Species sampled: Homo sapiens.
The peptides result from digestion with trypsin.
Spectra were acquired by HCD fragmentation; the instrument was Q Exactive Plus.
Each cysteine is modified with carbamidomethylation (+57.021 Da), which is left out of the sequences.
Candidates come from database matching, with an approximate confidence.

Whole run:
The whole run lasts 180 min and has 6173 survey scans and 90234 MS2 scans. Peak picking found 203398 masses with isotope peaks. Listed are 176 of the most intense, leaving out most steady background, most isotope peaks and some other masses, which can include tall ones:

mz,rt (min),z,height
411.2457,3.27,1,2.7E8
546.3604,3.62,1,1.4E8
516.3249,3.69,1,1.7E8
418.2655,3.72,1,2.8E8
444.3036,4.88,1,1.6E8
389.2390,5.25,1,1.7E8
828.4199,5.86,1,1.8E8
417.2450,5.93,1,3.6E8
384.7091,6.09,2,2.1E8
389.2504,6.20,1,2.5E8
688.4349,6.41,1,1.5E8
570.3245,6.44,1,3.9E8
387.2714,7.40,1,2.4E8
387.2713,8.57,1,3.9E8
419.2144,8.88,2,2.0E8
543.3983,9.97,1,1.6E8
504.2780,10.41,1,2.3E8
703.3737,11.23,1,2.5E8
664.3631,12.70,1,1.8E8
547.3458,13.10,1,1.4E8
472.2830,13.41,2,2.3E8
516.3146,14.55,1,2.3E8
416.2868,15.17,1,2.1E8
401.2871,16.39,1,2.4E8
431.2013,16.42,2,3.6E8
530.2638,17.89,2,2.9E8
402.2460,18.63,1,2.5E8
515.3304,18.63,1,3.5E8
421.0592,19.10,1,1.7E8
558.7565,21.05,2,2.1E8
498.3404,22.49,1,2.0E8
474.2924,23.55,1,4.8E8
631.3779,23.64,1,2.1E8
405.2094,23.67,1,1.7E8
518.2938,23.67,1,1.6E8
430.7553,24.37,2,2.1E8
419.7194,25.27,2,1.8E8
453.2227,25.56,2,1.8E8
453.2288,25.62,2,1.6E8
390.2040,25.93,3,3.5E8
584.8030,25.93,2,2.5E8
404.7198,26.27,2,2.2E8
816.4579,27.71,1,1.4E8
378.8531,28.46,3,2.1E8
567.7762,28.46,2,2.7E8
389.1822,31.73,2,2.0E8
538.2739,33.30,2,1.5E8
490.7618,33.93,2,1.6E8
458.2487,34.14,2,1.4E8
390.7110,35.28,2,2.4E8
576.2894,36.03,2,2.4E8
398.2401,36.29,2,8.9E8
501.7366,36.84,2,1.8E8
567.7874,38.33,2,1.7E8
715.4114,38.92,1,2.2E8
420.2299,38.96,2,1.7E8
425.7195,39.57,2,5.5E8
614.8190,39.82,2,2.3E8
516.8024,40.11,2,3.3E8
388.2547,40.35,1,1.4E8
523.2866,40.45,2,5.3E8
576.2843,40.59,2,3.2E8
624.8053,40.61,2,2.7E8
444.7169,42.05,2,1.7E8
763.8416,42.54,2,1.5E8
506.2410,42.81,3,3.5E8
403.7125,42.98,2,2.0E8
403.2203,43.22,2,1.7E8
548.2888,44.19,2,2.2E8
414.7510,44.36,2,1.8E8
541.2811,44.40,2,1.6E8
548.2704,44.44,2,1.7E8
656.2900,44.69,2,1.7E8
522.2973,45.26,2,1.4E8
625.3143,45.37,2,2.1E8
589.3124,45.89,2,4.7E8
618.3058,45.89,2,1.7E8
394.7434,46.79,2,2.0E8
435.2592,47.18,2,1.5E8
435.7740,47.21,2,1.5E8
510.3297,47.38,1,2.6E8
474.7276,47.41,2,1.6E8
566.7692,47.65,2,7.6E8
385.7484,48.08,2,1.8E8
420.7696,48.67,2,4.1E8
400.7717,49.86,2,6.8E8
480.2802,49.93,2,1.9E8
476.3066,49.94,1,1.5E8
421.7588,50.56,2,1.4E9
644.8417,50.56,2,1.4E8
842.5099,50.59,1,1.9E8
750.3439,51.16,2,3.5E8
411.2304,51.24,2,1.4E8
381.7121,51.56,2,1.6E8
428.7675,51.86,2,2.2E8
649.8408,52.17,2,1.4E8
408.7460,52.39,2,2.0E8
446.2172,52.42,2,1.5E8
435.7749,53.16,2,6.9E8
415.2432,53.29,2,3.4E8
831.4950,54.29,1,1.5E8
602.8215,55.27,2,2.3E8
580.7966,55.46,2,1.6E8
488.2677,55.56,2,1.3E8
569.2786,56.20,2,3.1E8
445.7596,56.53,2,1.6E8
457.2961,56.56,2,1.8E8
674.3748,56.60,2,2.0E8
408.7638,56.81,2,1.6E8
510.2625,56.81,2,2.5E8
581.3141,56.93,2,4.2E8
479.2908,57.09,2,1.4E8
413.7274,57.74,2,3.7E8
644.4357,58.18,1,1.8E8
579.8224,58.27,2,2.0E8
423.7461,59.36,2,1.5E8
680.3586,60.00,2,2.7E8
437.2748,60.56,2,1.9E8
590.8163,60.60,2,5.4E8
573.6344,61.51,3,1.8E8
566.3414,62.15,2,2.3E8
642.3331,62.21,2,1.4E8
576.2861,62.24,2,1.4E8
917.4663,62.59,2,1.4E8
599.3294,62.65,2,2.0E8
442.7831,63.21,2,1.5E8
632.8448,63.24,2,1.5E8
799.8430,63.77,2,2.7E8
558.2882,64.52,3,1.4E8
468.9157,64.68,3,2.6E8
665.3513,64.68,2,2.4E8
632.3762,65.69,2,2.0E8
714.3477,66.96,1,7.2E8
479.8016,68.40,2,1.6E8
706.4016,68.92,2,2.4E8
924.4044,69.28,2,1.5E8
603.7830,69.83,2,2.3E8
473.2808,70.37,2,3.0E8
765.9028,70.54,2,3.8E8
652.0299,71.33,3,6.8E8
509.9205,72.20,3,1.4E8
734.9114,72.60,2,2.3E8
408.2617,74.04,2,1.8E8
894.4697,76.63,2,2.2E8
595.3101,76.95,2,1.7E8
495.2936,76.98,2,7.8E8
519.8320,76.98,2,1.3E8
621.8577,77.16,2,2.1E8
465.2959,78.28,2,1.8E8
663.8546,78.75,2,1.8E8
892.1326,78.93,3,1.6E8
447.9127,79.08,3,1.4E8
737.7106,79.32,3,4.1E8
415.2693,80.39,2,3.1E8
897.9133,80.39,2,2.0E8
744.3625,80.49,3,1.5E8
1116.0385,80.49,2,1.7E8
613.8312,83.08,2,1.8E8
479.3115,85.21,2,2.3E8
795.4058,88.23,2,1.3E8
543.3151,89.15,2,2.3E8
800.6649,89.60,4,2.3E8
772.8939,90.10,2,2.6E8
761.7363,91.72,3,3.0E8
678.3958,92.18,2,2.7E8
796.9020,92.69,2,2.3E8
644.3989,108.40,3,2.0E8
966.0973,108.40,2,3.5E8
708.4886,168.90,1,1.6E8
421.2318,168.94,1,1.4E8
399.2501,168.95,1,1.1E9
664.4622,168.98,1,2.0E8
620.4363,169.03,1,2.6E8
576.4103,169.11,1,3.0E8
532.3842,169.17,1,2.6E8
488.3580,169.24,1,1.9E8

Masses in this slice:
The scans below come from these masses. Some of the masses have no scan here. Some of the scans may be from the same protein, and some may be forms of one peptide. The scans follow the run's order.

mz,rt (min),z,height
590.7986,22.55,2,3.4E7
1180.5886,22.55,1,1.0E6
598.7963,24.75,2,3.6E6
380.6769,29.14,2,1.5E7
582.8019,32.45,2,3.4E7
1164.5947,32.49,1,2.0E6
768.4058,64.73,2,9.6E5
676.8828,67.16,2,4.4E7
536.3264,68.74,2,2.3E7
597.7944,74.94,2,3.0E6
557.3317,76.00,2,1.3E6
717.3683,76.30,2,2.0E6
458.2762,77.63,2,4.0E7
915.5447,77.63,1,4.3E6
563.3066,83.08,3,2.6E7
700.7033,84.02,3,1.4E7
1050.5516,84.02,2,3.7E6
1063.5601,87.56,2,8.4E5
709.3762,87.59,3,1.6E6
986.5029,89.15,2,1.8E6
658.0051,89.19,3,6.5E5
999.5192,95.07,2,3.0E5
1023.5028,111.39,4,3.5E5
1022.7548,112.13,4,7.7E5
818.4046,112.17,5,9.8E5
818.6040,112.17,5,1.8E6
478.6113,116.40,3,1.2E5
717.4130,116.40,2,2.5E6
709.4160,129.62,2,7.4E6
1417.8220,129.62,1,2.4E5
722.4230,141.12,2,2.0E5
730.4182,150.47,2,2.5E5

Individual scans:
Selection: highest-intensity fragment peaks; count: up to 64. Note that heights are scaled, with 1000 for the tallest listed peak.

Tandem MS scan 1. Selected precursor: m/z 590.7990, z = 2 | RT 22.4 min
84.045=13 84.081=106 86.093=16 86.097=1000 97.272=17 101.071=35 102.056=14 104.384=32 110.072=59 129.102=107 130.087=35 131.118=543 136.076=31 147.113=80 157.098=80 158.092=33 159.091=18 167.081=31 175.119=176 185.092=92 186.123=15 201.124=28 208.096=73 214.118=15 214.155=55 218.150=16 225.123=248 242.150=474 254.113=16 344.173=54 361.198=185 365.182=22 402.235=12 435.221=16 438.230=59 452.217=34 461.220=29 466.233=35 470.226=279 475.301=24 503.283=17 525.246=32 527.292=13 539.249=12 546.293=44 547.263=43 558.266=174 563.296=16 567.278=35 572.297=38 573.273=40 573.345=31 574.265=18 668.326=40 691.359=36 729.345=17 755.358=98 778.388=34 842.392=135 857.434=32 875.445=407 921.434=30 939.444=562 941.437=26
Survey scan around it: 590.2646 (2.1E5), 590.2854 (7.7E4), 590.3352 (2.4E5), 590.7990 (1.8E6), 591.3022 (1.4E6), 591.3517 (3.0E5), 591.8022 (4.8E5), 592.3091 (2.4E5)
What each peak is:
y1 +K: 147.113
y2 +A: 218.150
y3 +M(+15.99): 365.182
y4 +T: 466.233
y5 +T: 567.278
y6 +T: 668.326
y7 +S: 755.358
y8 +S: 842.392
y9 +P: 939.444
y9(2+): 470.226
b2 +LQ: 242.150
y1-18: 129.102
y1-17: 130.087
y2-17: 201.124
y4-64: 402.235
y5-64: 503.283
y7-64: 691.359
y8-64: 778.388
y9-64: 875.445
y9-18: 921.434
y9-64(2+): 438.230
y9-18(2+): 461.220
y10-18(2+): 525.246
b2-17: 225.123
a2: 214.155
internal-PS-28: 157.098
internal-PS-18: 167.081
internal-PS: 185.092
imm. Q-17: 84.045
imm. K-17: 84.081
imm. L/I: 86.097
imm. Q: 101.071
Rank 1: LQPSSTTTM(+15.99)AK - confident

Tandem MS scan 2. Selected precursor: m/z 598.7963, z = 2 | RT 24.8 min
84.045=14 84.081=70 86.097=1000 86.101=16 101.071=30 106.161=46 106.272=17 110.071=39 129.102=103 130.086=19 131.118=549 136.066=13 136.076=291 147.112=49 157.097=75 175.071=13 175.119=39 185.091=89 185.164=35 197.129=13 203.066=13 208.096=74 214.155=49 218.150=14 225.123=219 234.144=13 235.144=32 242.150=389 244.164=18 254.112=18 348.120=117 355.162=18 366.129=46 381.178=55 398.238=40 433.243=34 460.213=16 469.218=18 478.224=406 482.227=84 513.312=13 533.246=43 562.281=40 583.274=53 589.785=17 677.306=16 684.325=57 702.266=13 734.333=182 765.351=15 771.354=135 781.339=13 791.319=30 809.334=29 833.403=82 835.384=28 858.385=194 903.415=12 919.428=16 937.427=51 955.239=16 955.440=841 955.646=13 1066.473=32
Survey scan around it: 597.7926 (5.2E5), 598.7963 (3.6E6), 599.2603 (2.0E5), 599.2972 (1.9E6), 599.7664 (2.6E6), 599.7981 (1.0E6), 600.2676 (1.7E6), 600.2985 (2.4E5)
Relative to scan 1, the neutral mass is about 15.99 Da heavier. Shared peaks include scan 1's b2, y1 and y2. Shifted by that mass: that scan's y3 to 381.178, y4 to 482.227, y5 to 583.274, y6 to 684.325, y7 to 771.354.
What each peak is:
y1 +K: 147.112
y2 +A: 218.150
y3 +M(+31.99): 381.178
y4 +T: 482.227
y5 +T: 583.274
y6 +T: 684.325
y7 +S: 771.354
y8 +S: 858.385
y9 +P: 955.440
y9(2+): 478.224
b2 +LQ: 242.150
y1-18: 129.102
y1-17: 130.086
y9-18: 937.427
y9-18(2+): 469.218
y10-17: 1066.473
y10-18(2+): 533.246
b2-17: 225.123
a2: 214.155
prec-18(2+): 589.785
internal-PS-28: 157.097
internal-SS: 175.071
internal-PS: 185.091
imm. Q-17: 84.045
imm. K-17: 84.081
imm. L/I: 86.097
imm. Q: 101.071
Rank 1: LQPSSTTTM(+31.99)AK - probable

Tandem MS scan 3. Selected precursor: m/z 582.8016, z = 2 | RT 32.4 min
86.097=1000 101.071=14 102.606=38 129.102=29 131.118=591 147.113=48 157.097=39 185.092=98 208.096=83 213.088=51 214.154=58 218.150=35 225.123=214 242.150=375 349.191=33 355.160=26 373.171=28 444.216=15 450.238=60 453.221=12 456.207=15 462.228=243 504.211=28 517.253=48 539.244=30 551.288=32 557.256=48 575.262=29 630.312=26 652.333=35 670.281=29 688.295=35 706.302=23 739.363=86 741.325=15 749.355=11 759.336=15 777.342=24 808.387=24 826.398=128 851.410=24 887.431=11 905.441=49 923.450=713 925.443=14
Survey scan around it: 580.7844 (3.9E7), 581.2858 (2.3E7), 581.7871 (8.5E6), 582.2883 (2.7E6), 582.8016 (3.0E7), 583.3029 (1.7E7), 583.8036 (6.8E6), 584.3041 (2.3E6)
Relative to scan 1, this peptide measures about 15.99 Da lighter. The peaks in common include scan 1's b2, y1 and y2. Shifted by that mass: that scan's y3 to 349.191, y4 to 450.238, y5 to 551.288, y6 to 652.333, y7 to 739.363.
What each peak is:
y1 +K: 147.113
y2 +A: 218.150
y3 +M: 349.191
y4 +T: 450.238
y5 +T: 551.288
y6 +T: 652.333
y7 +S: 739.363
y8 +S: 826.398
y9 +P: 923.450
y9(2+): 462.228
b2 +LQ: 242.150
y1-18: 129.102
y8-18: 808.387
y9-18: 905.441
y9-18(2+): 453.221
y10-18(2+): 517.253
b2-17: 225.123
a2: 214.154
internal-PS-28: 157.097
internal-PS: 185.092
internal-PSST: 373.171
imm. L/I: 86.097
imm. Q: 101.071
Rank 1: LQPSSTTTMAK - confident

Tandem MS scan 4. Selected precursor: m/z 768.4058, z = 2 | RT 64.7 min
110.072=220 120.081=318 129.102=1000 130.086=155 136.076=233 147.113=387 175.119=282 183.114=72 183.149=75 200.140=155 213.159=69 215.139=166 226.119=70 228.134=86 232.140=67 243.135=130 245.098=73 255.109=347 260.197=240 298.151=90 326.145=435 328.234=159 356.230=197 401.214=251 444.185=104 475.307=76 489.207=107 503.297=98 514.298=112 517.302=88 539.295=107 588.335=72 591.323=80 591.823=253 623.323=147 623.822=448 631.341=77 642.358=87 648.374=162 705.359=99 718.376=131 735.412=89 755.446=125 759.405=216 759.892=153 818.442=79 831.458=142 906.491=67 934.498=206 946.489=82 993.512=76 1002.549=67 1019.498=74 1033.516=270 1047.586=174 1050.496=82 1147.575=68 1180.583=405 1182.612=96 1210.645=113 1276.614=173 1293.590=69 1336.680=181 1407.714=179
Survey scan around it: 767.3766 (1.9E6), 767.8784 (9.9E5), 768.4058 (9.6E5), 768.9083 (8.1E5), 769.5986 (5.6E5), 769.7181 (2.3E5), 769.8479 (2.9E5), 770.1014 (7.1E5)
What each peak is:
y1 +K: 147.113
y2 +L: 260.197
y4 +QE: 517.302
y5 +N: 631.341
y6 +S: 718.376
y7 +L: 831.458
y8 +D: 946.489
y9 +S: 1033.516
y10 +F: 1180.583
y12 +GV: 1336.680
y13 +A: 1407.714
b2 +KA: 200.140
b4 +GV: 356.230
b5 +F: 503.297
b7 +SD: 705.359
b8 +L: 818.442
b11 +SNQ: 1147.575
b12 +E: 1276.614
y1-18: 129.102
y1-17: 130.086
b2-17: 183.114
b8-17(2+): 401.214
a4: 328.234
a5: 475.307
prec-18(2+): 759.405
prec-17(2+): 759.892
internal-EL-28: 215.139
internal-AGV: 228.134
internal-EL: 243.135
imm. F: 120.081
Rank 1: KAGVFSDLSNQELK - confident

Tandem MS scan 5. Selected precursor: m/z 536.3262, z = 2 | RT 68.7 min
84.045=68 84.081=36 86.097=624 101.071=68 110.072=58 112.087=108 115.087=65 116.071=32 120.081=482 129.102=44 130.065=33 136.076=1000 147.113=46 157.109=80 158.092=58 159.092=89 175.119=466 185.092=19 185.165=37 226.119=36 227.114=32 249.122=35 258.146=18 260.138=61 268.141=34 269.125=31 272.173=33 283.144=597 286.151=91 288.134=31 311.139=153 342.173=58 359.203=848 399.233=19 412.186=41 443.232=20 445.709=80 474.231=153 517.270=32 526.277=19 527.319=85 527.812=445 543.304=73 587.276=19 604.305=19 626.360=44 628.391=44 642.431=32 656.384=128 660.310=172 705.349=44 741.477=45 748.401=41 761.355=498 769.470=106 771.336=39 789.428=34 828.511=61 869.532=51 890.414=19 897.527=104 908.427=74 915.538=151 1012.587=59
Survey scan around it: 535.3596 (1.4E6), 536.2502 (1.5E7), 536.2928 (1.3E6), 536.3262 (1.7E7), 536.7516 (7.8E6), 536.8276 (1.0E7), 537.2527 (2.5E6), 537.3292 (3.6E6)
What each peak is:
y1 +R: 175.119
y5: 642.431
y6 +W: 828.511
y7 +S: 915.538
b4: 543.304
b5 +I: 656.384
b6 +I: 769.470
b7 +Q: 897.527
y1-18: 157.109
y1-17: 158.092
y2-17: 286.151
y3-17: 399.233
b2-17: 227.114
b4-17: 526.277
a5: 628.391
a6: 741.477
a7: 869.532
prec-18(2+): 527.319
prec-17(2+): 527.812
imm. Q-17: 84.045
imm. L/I: 86.097
imm. Q: 101.071
imm. R-17: 112.087
imm. W: 159.092
Rank 1: RSWLIIQR - confident
Probably co-isolated: YFTWDPSR (2+), giving b2 311.139, y3 359.203, b3 412.186, y4 474.231, y5 660.310, y6 761.355, y7 908.427

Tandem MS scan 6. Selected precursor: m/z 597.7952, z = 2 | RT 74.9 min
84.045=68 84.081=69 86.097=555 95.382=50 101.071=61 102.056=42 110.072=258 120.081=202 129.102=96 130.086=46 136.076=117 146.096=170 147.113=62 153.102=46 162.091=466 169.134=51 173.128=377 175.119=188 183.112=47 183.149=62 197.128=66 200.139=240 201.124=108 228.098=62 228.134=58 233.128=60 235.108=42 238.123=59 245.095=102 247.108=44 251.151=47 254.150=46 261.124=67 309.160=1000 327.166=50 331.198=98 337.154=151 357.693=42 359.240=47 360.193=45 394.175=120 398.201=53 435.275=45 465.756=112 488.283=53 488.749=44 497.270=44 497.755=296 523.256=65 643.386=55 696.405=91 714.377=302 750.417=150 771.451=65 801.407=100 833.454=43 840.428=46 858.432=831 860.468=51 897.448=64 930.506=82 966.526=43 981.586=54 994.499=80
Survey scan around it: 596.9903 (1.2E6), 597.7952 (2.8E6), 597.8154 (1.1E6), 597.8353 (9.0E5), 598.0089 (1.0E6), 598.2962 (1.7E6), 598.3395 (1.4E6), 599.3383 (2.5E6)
What each peak is:
y1 +R: 175.119
y3 +LA: 359.240
y4 +E: 488.283
y6 +PE: 714.377
y6(2+): 357.693
y7 +S: 801.407
y8 +G: 858.432
b2 +(+26.02)-FY: 337.154
b3 +G: 394.175
y8-18: 840.428
a1: 146.096
a2: 309.160
imm. E-18: 84.045
imm. L/I: 86.097
imm. E: 102.056
imm. F: 120.081
imm. Y: 136.076
Rank 1: (+26.02)-FYGSPEELAR - likely

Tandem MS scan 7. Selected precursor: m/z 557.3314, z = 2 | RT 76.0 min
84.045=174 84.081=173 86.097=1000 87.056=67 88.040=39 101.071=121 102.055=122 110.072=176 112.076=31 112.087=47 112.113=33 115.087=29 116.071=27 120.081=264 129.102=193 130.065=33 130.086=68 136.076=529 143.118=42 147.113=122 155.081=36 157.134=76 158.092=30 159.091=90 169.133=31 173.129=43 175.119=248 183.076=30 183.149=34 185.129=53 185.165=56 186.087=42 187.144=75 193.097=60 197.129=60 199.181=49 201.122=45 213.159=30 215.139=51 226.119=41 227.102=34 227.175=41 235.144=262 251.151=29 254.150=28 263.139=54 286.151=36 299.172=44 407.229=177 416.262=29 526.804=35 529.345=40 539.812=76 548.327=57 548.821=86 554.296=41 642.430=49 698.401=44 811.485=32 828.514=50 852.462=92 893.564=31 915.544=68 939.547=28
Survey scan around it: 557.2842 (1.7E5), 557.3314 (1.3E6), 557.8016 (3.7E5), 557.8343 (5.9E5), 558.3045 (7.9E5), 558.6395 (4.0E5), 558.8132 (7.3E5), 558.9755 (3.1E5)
Compared with scan 5, this peptide measures about 42.01 Da heavier. Shared peaks include that scan's y1, y5, y6 and y7. Shifted by that mass: scan 5's b5 to 698.401, b6 to 811.485, b7 to 939.547.
What each peak is:
y1 +R: 175.119
y3 +IQ: 416.262
y4 +I: 529.345
y5 +L: 642.430
y6 +W: 828.514
y7 +S: 915.544
b2 +(+42.01)-RS: 286.151
b5 +WLI: 698.401
b6 +I: 811.485
b7 +Q: 939.547
y1-17: 158.092
prec-18(2+): 548.327
prec-17(2+): 548.821
imm. Q-17: 84.045
imm. L/I: 86.097
imm. Q: 101.071
imm. R-17: 112.087
imm. W: 159.091
Rank 1: (+42.01)-RSWLIIQR - likely

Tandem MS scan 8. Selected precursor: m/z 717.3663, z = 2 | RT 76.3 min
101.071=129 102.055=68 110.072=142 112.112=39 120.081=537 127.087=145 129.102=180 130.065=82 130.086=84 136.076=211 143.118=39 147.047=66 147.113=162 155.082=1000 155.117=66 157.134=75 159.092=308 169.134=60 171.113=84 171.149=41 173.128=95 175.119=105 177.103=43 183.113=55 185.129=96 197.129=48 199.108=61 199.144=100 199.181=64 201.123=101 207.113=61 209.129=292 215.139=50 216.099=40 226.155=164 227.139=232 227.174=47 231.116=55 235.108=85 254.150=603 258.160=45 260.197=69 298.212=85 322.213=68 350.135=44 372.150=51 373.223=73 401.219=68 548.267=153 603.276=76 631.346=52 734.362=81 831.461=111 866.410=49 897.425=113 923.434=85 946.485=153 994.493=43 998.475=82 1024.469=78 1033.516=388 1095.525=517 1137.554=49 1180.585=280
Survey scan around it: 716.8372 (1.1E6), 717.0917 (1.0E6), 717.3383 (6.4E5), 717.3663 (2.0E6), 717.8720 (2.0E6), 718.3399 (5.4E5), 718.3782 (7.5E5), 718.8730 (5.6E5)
Relative to scan 4, this peptide measures about 102.08 Da lighter. Shared peaks include scan 4's y1, y2, y5, y7, y8, y9 and y10. Moved by the same mass: scan 4's b4 to 254.150 (b3 here), b5 to 401.219 (b4 here), b7 to 603.276 (b6 here).
What each peak is:
y1 +K: 147.113
y2 +L: 260.197
y5 +NQE: 631.346
y7 +LS: 831.461
y8 +D: 946.485
y9 +S: 1033.516
y10 +F: 1180.585
b2 +(+26.02)-AG: 155.082
b3 +V: 254.150
b4 +F: 401.219
b6 +SD: 603.276
y1-18: 129.102
y1-17: 130.086
a2: 127.087
a3: 226.155
a4: 373.223
internal-LS-28: 173.128
internal-LS-18: 183.113
internal-LS: 201.123
internal-FS-28: 207.113
internal-FS: 235.108
internal-FSD: 350.135
internal-NQE: 372.150
imm. Q: 101.071
imm. E: 102.055
imm. F: 120.081
Rank 1: (+26.02)-AGVFSDLSNQELK - probable

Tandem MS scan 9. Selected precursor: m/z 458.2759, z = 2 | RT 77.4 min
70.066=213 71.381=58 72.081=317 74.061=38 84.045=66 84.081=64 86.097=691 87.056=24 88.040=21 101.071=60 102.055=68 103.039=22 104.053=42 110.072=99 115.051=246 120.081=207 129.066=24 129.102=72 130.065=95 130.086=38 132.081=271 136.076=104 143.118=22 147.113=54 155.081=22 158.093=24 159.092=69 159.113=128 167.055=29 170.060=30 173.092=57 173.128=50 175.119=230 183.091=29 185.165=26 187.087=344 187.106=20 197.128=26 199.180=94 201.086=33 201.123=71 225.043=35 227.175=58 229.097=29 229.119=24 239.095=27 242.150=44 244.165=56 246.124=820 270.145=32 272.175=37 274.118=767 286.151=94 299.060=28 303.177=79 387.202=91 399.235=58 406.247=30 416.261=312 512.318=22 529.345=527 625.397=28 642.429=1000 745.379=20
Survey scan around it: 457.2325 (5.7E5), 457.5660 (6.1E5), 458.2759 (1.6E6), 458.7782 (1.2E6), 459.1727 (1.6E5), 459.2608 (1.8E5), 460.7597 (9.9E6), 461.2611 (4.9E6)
Compared with scan 5, the neutral mass is about 156.10 Da lighter. Shared peaks include scan 5's y1 and y5. Moved by the same mass: that scan's b4 to 387.202 (b3 here).
What each peak is:
y1 +R: 175.119
y2 +Q: 303.177
y3 +I: 416.261
y4 +I: 529.345
y5 +L: 642.429
b2 +SW: 274.118
b3 +L: 387.202
y1-17: 158.093
y2-17: 286.151
y3-17: 399.235
y4-17: 512.318
y5-17: 625.397
y6-17(2+): 406.247
a2: 246.124
internal-LI-28: 199.180
internal-LI: 227.175
internal-IQ: 242.150
imm. Q-17: 84.045
imm. L/I: 86.097
imm. Q: 101.071
imm. W: 159.092
Rank 1: SWLIIQR - confident

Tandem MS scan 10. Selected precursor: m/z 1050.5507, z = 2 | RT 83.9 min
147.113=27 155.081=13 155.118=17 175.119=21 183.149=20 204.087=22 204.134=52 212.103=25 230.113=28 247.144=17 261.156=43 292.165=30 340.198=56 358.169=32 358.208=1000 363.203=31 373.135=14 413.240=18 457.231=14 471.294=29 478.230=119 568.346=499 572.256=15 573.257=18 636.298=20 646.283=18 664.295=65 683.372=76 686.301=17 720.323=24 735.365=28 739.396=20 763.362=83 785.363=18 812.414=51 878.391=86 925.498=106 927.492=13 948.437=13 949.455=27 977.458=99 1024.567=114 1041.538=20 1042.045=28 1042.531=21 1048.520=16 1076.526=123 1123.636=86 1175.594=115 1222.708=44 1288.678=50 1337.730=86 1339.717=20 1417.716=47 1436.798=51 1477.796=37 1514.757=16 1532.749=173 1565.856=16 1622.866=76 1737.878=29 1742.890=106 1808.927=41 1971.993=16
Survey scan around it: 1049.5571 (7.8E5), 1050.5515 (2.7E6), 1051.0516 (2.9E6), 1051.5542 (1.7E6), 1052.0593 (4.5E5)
What each peak is:
y1 +K: 147.113
y2 +G: 204.134
y3 +G: 261.156
y4 +P: 358.208
y5 +L: 471.294
y6 +P: 568.346
y7 +D: 683.372
y8 +E: 812.414
y9 +L: 925.498
y10 +V: 1024.567
y11 +V: 1123.636
y12 +V: 1222.708
y13 +D: 1337.730
y14 +V: 1436.798
y15 +E: 1565.856
y16 +G: 1622.866
y17 +D: 1737.878
y18 +A: 1808.927
y19 +Y: 1971.993
b2 +KY: 292.165
b3 +A: 363.203
b4 +D: 478.230
b6 +GE: 664.295
b7 +V: 763.362
b8 +D: 878.391
b9 +V: 977.458
b10 +V: 1076.526
b11 +V: 1175.594
b12 +L: 1288.678
b13 +E: 1417.716
b14 +D: 1532.749
b16 +PL: 1742.890
y4-18: 340.198
b6-18: 646.283
a6: 636.298
a7: 735.365
prec-18(2+): 1041.538
internal-PG: 155.081
internal-PGG: 212.103
internal-ADGE: 373.135
internal-VDVV: 413.240
internal-VLED: 457.231
prec-18(2+) isotope: 1042.045
Rank 1: KYADGEVDVVVLEDPLPGGK - confident

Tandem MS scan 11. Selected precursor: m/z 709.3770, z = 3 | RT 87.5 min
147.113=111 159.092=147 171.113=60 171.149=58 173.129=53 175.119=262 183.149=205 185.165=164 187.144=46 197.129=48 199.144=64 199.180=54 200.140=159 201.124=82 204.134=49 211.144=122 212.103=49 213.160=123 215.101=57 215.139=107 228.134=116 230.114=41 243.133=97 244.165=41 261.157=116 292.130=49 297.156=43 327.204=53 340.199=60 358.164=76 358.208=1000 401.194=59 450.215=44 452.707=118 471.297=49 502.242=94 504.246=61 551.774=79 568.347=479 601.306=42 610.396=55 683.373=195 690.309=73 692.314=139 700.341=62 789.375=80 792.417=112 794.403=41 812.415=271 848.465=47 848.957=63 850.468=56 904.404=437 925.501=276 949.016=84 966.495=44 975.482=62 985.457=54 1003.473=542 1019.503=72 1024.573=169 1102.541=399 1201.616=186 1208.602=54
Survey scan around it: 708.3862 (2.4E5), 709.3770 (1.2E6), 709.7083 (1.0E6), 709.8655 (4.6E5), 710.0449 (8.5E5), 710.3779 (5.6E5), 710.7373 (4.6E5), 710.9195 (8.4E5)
Against scan 10, this peptide measures about 26.02 Da heavier. Recurring here: that scan's y3, y4, y5, y6, y7, y8, y9 and y10. Shifted by that mass: that scan's b4 to 504.246, b6 to 690.309, b7 to 789.375, b8 to 904.404, b9 to 1003.473.
What each peak is:
y1 +K: 147.113
y2 +G: 204.134
y3 +G: 261.157
y4 +P: 358.208
y5 +L: 471.297
y6 +P: 568.347
y7 +D: 683.373
y8 +E: 812.415
y9 +L: 925.501
y10 +V: 1024.573
b4: 504.246
b6 +GE: 690.309
b7 +V: 789.375
b8 +D: 904.404
b8(2+): 452.707
b9 +V: 1003.473
b9(2+): 502.242
b10 +V: 1102.541
b10(2+): 551.774
b11 +V: 1201.616
b11(2+): 601.306
y4-18: 340.199
y8-18: 794.403
b9-18: 985.457
a9: 975.482
internal-VV-28: 171.149
internal-PL-28: 183.149
internal-VL-28: 185.165
internal-VV: 199.144
internal-PL: 211.144
internal-PGG: 212.103
internal-VL: 213.160
internal-VD: 215.101
internal-LE-28: 215.139
internal-LE: 243.133
internal-LED: 358.164
Rank 1: (+26.02)-KYADGEVDVVVLEDPLPGGK - possible

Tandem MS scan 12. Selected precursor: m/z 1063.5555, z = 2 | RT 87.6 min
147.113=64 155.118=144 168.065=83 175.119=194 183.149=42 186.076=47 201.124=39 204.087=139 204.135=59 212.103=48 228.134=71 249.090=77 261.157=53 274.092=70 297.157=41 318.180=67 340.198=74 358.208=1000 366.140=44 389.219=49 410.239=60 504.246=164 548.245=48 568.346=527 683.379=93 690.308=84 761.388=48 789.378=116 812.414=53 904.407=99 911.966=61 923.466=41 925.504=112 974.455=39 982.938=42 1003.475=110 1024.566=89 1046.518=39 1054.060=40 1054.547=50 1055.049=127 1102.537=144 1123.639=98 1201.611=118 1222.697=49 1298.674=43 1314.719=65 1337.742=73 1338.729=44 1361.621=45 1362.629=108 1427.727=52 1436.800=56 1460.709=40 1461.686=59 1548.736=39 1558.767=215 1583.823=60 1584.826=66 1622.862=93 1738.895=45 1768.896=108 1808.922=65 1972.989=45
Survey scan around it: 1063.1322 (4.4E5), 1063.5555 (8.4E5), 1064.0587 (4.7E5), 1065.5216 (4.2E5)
Against scan 10, this peptide measures about 26.01 Da heavier. The peaks in common include that scan's y9, y10, y11, y12, y13, y14, y16 and y18. Moved by the same mass: scan 10's b2 to 318.180, b3 to 389.219, b4 to 504.246, b6 to 690.308, b7 to 789.378.
What each peak is:
y1 +K: 147.113
y2 +G: 204.135
y3 +G: 261.157
y4 +P: 358.208
y6 +PL: 568.346
y7 +D: 683.379
y8 +E: 812.414
y9 +L: 925.504
y10 +V: 1024.566
y11 +V: 1123.639
y12 +V: 1222.697
y13 +D: 1337.742
y14 +V: 1436.800
y16 +GE: 1622.862
y18 +AD: 1808.922
b1 +(+26.02)-K: 155.118
b2 +Y: 318.180
b3 +A: 389.219
b4 +D: 504.246
b6 +GE: 690.308
b7 +V: 789.378
b8 +D: 904.407
b9 +V: 1003.475
b10 +V: 1102.537
b11 +V: 1201.611
b14 +LED: 1558.767
b16 +PL: 1768.896
y4-18: 340.198
a7: 761.388
prec-18(2+): 1054.547
prec-17(2+): 1055.049
internal-PGG: 212.103
Rank 1: (+26.02)-KYADGEVDVVVLEDPLPGGK - probable

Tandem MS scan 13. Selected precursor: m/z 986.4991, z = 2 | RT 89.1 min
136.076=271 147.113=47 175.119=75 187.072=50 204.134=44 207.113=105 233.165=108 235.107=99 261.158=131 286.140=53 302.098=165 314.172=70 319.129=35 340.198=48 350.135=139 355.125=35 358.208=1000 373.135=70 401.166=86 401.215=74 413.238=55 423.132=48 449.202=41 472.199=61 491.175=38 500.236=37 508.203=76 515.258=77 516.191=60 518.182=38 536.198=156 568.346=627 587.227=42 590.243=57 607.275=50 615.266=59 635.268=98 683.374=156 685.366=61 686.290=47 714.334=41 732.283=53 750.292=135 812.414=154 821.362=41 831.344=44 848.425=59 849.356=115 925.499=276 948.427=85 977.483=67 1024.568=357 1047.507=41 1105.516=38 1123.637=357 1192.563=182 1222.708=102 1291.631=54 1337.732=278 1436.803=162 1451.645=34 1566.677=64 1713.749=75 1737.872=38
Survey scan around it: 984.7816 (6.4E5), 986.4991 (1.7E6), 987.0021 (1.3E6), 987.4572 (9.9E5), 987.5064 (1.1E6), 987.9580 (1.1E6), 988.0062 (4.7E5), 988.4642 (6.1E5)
Against scan 10, this peptide measures about 128.10 Da lighter. The peaks in common include that scan's y8, y9, y10, y11, y12, y13, y14 and y17. Shifted by that mass: scan 10's b4 to 350.135 (b3 here), b6 to 536.198 (b5 here), b7 to 635.268 (b6 here), b8 to 750.292 (b7 here), b9 to 849.356 (b8 here).
What each peak is:
y1 +K: 147.113
y2 +G: 204.134
y3 +G: 261.158
y4 +P: 358.208
y6 +PL: 568.346
y7 +D: 683.374
y8 +E: 812.414
y9 +L: 925.499
y10 +V: 1024.568
y11 +V: 1123.637
y12 +V: 1222.708
y13 +D: 1337.732
y14 +V: 1436.803
y17 +DGE: 1737.872
b2 +YA: 235.107
b3 +D: 350.135
b5 +GE: 536.198
b6 +V: 635.268
b7 +D: 750.292
b8 +V: 849.356
b9 +V: 948.427
b10 +V: 1047.507
y4-18: 340.198
b5-18: 518.182
b7-18: 732.283
b8-18: 831.344
a2: 207.113
a5: 508.203
a6: 607.275
a8: 821.362
prec-18(2+): 977.483
internal-AD: 187.072
internal-GEV: 286.140
internal-DGE: 302.098
internal-VDV: 314.172
internal-ADGE: 373.135
internal-DGEV: 401.166
internal-VDVV: 413.238
imm. Y: 136.076
Rank 1: YADGEVDVVVLEDPLPGGK - confident

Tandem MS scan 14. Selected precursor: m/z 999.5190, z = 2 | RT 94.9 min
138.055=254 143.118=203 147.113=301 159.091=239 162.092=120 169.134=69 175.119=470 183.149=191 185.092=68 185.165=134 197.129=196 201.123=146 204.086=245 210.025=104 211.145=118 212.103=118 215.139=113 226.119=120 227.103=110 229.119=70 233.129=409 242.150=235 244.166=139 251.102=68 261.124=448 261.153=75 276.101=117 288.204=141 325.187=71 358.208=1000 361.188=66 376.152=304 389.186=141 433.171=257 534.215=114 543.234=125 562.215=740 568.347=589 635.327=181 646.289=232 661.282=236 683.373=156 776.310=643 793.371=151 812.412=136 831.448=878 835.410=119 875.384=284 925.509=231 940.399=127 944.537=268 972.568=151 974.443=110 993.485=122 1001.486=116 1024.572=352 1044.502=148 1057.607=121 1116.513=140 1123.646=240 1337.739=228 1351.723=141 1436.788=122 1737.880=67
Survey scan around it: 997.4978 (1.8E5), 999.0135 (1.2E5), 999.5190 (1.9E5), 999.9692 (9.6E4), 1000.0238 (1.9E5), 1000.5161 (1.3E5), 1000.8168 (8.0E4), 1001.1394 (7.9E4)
Compared with scan 13, the neutral mass is about 26.04 Da heavier. The peaks in common include scan 13's y6, y7, y8, y9, y10, y11, y13 and y14. Shifted by that mass: that scan's b8 to 875.384.
What each peak is:
y1 +K: 147.113
y3 +GG: 261.153
y4 +P: 358.208
y6 +PL: 568.347
y7 +D: 683.373
y8 +E: 812.412
y9 +L: 925.509
y10 +V: 1024.572
y11 +V: 1123.646
y13 +DV: 1337.739
y14 +V: 1436.788
b2 +(+26.02)-YA: 261.124
b3 +D: 376.152
b4 +G: 433.171
b5 +E: 562.215
b6 +V: 661.282
b7 +D: 776.310
b8 +V: 875.384
b9 +V: 974.443
b16: 1737.880
a1: 162.092
a2: 233.129
internal-PL-28: 183.149
internal-EV-28: 201.123
internal-PL: 211.145
internal-PGG: 212.103
internal-EV: 229.119
internal-LPGG: 325.187
Rank 1: (+26.02)-YADGEVDVVVLEDPLPGGK - probable

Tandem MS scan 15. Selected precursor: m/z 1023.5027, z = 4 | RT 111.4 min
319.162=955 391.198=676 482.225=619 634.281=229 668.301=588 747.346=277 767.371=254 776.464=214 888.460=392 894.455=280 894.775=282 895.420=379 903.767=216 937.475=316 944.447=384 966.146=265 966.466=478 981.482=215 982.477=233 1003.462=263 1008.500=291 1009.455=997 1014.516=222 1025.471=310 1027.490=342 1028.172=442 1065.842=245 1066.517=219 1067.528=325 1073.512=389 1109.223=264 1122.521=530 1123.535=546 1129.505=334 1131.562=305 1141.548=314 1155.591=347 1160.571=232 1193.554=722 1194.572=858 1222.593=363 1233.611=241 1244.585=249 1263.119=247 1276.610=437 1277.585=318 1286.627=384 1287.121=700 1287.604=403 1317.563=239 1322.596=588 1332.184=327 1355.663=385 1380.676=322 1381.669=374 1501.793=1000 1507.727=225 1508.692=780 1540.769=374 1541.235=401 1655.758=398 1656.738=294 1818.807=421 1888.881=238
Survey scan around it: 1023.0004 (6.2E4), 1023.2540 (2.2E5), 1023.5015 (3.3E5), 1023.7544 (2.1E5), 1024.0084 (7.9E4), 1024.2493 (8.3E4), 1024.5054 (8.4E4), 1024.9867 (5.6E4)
What each peak is:
y3 +N(+0.98)GK: 319.162
y4 +Y: 482.225
y5 +W: 668.301
y6 +V: 767.371
y7 +Q: 895.420
y9 +VE: 1123.535
y10 +A: 1194.572
y11 +W: 1380.676
y18(2+): 1003.462
y20(2+) +DH: 1129.505
y28(2+): 1540.769
y28(3+): 1027.490
b22(2+): 1222.593
b24(2+) +AG: 1286.627
b25(3+) +H: 903.767
b24(2+) isotope: 1287.121
y11 isotope: 1381.669
Rank 1: YVEGYFLHPTGLELLVDHGSTDAGHWAVEQVWYN(+0.98)GK via the M+2 peak - unlikely

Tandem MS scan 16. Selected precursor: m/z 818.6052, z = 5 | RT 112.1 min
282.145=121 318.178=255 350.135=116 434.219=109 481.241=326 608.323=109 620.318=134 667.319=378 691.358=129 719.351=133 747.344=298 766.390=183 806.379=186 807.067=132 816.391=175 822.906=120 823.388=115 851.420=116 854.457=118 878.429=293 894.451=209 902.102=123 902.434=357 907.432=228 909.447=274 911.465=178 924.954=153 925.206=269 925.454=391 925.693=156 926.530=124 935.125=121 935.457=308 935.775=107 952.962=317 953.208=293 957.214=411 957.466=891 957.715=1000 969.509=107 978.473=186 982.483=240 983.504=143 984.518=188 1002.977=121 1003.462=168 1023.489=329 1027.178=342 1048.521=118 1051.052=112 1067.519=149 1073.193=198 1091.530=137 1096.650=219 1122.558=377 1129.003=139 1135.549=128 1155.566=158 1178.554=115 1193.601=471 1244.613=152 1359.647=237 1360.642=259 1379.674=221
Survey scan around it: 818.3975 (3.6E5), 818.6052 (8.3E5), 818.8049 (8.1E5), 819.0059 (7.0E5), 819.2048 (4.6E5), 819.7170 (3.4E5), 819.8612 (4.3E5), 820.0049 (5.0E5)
What each peak is:
y3 +NGK: 318.178
y4 +Y: 481.241
y5 +W: 667.319
y6 +V: 766.390
y7 +Q: 894.451
y8 +E: 1023.489
y9 +V: 1122.558
y10 +A: 1193.601
y11 +W: 1379.674
y14(2+) +AGH: 822.906
y18(2+): 1002.977
y20(2+) +DH: 1129.003
y21(2+) +V: 1178.554
y28(3+): 1027.178
internal-EGY: 350.135
Rank 1: YVEGYFLHPTGLELLVDHGSTDAGHWAVEQVWYNGK via the M+1 peak - probable

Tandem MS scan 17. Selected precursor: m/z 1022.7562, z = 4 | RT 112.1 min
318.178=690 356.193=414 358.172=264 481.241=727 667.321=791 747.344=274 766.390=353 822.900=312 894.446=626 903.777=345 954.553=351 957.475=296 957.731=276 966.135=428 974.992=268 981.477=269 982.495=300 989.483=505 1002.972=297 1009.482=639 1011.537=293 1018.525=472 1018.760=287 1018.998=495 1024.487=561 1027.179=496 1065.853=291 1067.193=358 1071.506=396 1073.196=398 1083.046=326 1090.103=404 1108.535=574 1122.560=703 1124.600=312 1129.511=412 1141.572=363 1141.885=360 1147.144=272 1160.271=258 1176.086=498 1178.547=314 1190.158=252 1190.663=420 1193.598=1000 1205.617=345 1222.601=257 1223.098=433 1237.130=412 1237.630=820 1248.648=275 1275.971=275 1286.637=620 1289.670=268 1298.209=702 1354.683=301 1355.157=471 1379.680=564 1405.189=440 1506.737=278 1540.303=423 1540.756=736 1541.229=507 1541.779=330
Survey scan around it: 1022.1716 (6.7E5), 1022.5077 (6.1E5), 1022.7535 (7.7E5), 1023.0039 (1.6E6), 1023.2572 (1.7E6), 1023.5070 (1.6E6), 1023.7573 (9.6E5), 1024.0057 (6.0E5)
What each peak is:
y3 +NGK: 318.178
y4 +Y: 481.241
y5 +W: 667.321
y6 +V: 766.390
y7 +Q: 894.446
y9 +VE: 1122.560
y10 +A: 1193.598
y11 +W: 1379.680
y14(2+) +AGH: 822.900
y18(2+): 1002.972
y19(2+) +H: 1071.506
y21(2+) +VD: 1178.547
y28(3+): 1027.179
y34(3+): 1275.971
b8: 1009.482
b13: 1506.737
b22(2+): 1222.601
b24(2+) +AG: 1286.637
b25(2+) +H: 1355.157
b25(3+): 903.777
b27(3+) +WA: 989.483
b22(2+) isotope: 1223.098
Rank 1: YVEGYFLHPTGLELLVDHGSTDAGHWAVEQVWYNGK - probable

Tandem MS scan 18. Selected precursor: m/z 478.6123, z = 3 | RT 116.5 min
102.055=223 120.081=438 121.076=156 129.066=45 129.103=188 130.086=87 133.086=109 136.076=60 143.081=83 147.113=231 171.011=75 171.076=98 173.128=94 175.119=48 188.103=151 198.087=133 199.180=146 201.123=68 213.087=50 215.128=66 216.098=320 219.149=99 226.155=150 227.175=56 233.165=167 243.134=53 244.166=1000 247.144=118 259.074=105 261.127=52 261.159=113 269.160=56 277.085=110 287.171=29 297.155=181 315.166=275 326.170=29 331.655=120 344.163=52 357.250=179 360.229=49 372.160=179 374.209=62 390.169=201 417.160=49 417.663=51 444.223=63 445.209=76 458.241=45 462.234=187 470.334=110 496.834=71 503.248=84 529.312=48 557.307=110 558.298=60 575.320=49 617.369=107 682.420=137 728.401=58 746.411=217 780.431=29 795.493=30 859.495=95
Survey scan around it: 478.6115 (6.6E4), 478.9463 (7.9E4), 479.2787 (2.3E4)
What each peak is:
y1 +K: 147.113
y2 +P: 244.166
y3 +L: 357.250
y4 +L: 470.334
y5 +M(+15.99): 617.369
y6 +E: 746.411
y7 +I: 859.495
b2 +NT: 216.098
b3 +V: 315.166
b4 +F: 462.234
b5 +L: 575.320
y1-18: 129.103
y1-17: 130.086
y2-18: 226.155
y6-18: 728.401
y7-64: 795.493
b2-18: 198.087
b3-18: 297.155
b4-18: 444.223
b4-17: 445.209
b5-18: 557.307
a2: 188.103
a3: 287.171
internal-TV-28: 173.128
internal-LI-28: 199.180
internal-TV: 201.123
internal-VF-28: 219.149
internal-LI: 227.175
internal-FL-28: 233.165
internal-IE: 243.134
internal-VF: 247.144
internal-EM(+15.99)-18: 259.074
internal-M(+15.99)L: 261.127
internal-FL: 261.159
internal-EM(+15.99): 277.085
internal-VFL: 360.229
internal-IEM(+15.99)-18: 372.160
internal-M(+15.99)LL: 374.209
internal-IEM(+15.99): 390.169
imm. E: 102.055
imm. F: 120.081
Rank 1: NTVFLIEM(+15.99)LLPK - confident

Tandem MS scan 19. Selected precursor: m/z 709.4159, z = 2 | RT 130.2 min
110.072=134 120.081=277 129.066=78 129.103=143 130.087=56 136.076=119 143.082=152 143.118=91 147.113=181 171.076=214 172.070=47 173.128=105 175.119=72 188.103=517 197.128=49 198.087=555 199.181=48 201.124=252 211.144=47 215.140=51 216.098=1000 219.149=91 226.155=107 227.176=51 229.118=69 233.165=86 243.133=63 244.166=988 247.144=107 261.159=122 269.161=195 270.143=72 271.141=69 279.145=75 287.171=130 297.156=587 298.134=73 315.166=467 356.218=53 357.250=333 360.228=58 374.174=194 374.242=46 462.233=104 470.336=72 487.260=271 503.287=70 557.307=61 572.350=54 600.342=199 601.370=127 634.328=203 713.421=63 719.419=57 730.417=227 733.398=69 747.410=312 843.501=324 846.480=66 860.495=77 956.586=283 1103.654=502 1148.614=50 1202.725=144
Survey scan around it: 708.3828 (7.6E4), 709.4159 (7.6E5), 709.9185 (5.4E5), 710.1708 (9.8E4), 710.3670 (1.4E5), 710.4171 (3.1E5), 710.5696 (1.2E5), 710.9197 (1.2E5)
Relative to scan 18, this peptide measures about 16.00 Da lighter. Recurring here: that scan's b2, b3, b4, y1, y2, y3 and y4. Moved by the same mass: scan 18's y5 to 601.370, y6 to 730.417, y7 to 843.501.
What each peak is:
y1 +K: 147.113
y2 +P: 244.166
y3 +L: 357.250
y4 +L: 470.336
y5 +M: 601.370
y6 +E: 730.417
y7 +I: 843.501
y8 +L: 956.586
y9 +F: 1103.654
y10 +V: 1202.725
b2 +NT: 216.098
b3 +V: 315.166
b4 +F: 462.233
y1-18: 129.103
y1-17: 130.087
y2-18: 226.155
b2-18: 198.087
b3-18: 297.156
b5-18: 557.307
a2: 188.103
a3: 287.171
internal-TV-28: 173.128
internal-LI-28: 199.181
internal-TV: 201.124
internal-LP: 211.144
internal-IE-28: 215.140
internal-VF-28: 219.149
internal-LI: 227.176
internal-FL-28: 233.165
internal-IE: 243.133
internal-VF: 247.144
internal-FL: 261.159
internal-LIE: 356.218
internal-VFL: 360.228
internal-IEM: 374.174
internal-FLI: 374.242
internal-LIEM: 487.260
internal-FLIE: 503.287
imm. F: 120.081
Rank 1: NTVFLIEMLLPK - confident

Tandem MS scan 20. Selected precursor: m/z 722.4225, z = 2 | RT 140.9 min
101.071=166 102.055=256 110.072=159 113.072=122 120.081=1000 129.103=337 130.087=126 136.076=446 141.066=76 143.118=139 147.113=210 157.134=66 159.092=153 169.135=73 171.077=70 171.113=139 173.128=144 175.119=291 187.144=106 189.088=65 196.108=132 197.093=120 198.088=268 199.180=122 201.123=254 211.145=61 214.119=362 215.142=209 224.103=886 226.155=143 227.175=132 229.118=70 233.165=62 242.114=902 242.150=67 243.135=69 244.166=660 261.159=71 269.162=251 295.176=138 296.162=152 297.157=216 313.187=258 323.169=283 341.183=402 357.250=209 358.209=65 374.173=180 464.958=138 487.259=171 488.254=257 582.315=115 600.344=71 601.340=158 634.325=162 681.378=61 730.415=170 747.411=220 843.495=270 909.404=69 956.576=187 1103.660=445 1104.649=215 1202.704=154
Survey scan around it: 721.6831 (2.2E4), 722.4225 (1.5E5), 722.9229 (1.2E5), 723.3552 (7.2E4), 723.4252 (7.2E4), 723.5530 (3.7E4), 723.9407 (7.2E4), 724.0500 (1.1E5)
Relative to scan 19, the neutral mass is about 26.01 Da heavier. Recurring here: that scan's y1, y2, y3, y6, y7, y8, y9 and y10. Moved by the same mass: scan 19's b2 to 242.114, b3 to 341.183, b4 to 488.254.
What each peak is:
y1 +K: 147.113
y2 +P: 244.166
y3 +L: 357.250
y6 +EML: 730.415
y7 +I: 843.495
y8 +L: 956.576
y9 +F: 1103.660
y10 +V: 1202.704
b1 +(+26.02)-N: 141.066
b2 +T: 242.114
b3 +V: 341.183
b4 +F: 488.254
b5 +L: 601.340
y1-18: 129.103
y1-17: 130.087
y2-18: 226.155
b2-18: 224.103
b3-18: 323.169
a1: 113.072
a2: 214.119
a3: 313.187
internal-TV-28: 173.128
internal-LI-28: 199.180
internal-TV: 201.123
internal-LP: 211.145
internal-LI: 227.175
internal-FL-28: 233.165
internal-IE: 243.135
internal-FL: 261.159
internal-IEM: 374.173
internal-LIEM: 487.259
imm. E: 102.055
imm. F: 120.081
Rank 1: (+26.02)-NTVFLIEMLLPK - probable

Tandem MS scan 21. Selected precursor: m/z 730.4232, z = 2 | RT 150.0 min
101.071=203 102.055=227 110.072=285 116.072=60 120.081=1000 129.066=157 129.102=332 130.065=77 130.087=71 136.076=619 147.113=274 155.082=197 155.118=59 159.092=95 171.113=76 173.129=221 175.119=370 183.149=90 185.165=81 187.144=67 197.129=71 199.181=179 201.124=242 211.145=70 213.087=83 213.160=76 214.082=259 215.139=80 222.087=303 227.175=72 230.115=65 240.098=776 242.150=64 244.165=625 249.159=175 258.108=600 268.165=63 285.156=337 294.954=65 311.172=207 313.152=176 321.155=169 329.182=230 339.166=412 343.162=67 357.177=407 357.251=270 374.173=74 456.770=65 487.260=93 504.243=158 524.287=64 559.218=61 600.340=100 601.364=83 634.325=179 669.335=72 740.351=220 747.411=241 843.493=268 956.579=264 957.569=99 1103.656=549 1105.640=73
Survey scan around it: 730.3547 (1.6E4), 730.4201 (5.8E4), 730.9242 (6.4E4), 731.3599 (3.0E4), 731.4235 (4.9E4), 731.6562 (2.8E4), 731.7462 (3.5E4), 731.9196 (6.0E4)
Relative to scan 19, the neutral mass is about 42.01 Da heavier. The peaks in common include scan 19's y1, y2, y3, y5, y7, y8 and y9. Shifted by that mass: scan 19's b2 to 258.108, b3 to 357.177, b4 to 504.243.
What each peak is:
y1 +K: 147.113
y2 +P: 244.165
y3 +L: 357.251
y5 +ML: 601.364
y7 +IE: 843.493
y8 +L: 956.579
y9 +F: 1103.656
b2 +(+42.01)-NT: 258.108
b3 +V: 357.177
b4 +F: 504.243
y1-18: 129.102
y1-17: 130.087
b2-18: 240.098
b3-18: 339.166
a1: 129.066
a2: 230.115
a3: 329.182
internal-TV-28: 173.129
internal-LP-28: 183.149
internal-LI-28: 199.181
internal-TV: 201.124
internal-LP: 211.145
internal-LI: 227.175
internal-IEM: 374.173
internal-LIEM: 487.260
imm. E: 102.055
imm. F: 120.081
Rank 1: (+42.01)-NTVFLIEMLLPK - probable

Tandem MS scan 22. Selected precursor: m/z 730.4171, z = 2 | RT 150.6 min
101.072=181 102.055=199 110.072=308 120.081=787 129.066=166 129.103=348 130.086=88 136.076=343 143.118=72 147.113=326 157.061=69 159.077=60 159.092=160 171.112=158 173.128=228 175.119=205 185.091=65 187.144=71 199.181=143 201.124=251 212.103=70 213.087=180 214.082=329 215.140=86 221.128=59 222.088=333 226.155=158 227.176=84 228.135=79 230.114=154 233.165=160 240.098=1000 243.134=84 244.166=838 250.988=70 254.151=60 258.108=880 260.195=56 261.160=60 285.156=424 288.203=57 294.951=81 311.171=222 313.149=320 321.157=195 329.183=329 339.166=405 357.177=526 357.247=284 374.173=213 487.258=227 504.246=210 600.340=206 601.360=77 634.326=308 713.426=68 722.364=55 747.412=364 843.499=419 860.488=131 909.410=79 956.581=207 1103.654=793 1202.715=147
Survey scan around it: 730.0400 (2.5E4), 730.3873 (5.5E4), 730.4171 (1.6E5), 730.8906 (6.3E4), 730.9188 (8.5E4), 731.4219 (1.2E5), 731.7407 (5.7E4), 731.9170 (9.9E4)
The same precursor as scan 21. The peaks in common include scan 21's b3, b4, y1, y2, y3, y7, y8 and y9.
What each peak is:
y1 +K: 147.113
y2 +P: 244.166
y3 +L: 357.247
y7: 843.499
y8 +L: 956.581
y9 +F: 1103.654
y10 +V: 1202.715
b1 +(+42.01)-N: 157.061
b2 +T: 258.108
b3 +V: 357.177
b4 +F: 504.246
y1-18: 129.103
y1-17: 130.086
y2-18: 226.155
b2-18: 240.098
b3-18: 339.166
a1: 129.066
a2: 230.114
a3: 329.183
internal-TV-28: 173.128
internal-LI-28: 199.181
internal-TV: 201.124
internal-IE-28: 215.140
internal-LI: 227.176
internal-FL-28: 233.165
internal-IE: 243.134
internal-FL: 261.160
internal-IEM: 374.173
internal-LIEM: 487.258
imm. E: 102.055
imm. F: 120.081
Rank 1: (+42.01)-NTVFLIEMLLPK - probable

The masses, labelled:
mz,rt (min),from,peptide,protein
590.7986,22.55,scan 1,LQPSSTTTM(+15.99)AK,AOC1
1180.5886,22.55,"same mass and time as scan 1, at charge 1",LQPSSTTTM(+15.99)AK,AOC1
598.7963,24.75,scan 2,LQPSSTTTM(+31.99)AK,AOC1
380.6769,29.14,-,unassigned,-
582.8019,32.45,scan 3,LQPSSTTTMAK,AOC1
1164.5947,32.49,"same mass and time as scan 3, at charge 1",LQPSSTTTMAK,AOC1
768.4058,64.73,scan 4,KAGVFSDLSNQELK,AOC1
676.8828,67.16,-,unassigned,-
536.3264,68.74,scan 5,RSWLIIQR,AOC1
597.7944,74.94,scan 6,(+26.02)-FYGSPEELAR (uncertain),"AOC1, if the peptide is right"
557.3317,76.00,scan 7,(+42.01)-RSWLIIQR (uncertain),"AOC1, if the peptide is right"
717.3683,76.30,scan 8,(+26.02)-AGVFSDLSNQELK,AOC1
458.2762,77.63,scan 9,SWLIIQR,AOC1
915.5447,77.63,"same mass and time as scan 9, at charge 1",SWLIIQR,AOC1
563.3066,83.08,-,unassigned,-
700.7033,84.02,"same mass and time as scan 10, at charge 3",KYADGEVDVVVLEDPLPGGK,AOC1
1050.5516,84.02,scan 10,KYADGEVDVVVLEDPLPGGK,AOC1
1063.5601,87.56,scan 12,(+26.02)-KYADGEVDVVVLEDPLPGGK,AOC1
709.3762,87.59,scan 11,(+26.02)-KYADGEVDVVVLEDPLPGGK (uncertain),"AOC1, if the peptide is right"
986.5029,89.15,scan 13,YADGEVDVVVLEDPLPGGK,AOC1
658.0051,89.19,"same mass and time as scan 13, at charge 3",YADGEVDVVVLEDPLPGGK,AOC1
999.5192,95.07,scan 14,(+26.02)-YADGEVDVVVLEDPLPGGK,AOC1
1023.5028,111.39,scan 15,YVEGYFLHPTGLELLVDHGSTDAGHWAVEQVWYN(+0.98)GK via the M+2 peak (only a guess),"AOC1, if the peptide is right"
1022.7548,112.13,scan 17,YVEGYFLHPTGLELLVDHGSTDAGHWAVEQVWYNGK,AOC1
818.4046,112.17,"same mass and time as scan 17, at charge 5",YVEGYFLHPTGLELLVDHGSTDAGHWAVEQVWYNGK,AOC1
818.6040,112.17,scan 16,YVEGYFLHPTGLELLVDHGSTDAGHWAVEQVWYNGK via the M+1 peak,AOC1
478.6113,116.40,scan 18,NTVFLIEM(+15.99)LLPK,AOC1
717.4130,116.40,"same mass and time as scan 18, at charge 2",NTVFLIEM(+15.99)LLPK,AOC1
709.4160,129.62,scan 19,NTVFLIEMLLPK,AOC1
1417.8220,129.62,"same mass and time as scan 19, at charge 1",NTVFLIEMLLPK,AOC1
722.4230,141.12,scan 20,(+26.02)-NTVFLIEMLLPK,AOC1
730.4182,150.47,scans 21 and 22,(+42.01)-NTVFLIEMLLPK,AOC1

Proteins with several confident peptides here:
- Scans 1, 2, 3, 4, 5, 8, 9, 10, 12, 13, 14, 16, 17, 18, 19, 20, 21 and 22: 9 peptides of Diamine oxidase [copper-containing] (AOC1, P19801). These scans cover residues 29-42, 56-78, 198-241 and 252-271 of its 751 residues. Scans 6, 7, 11 and 15 may belong here too.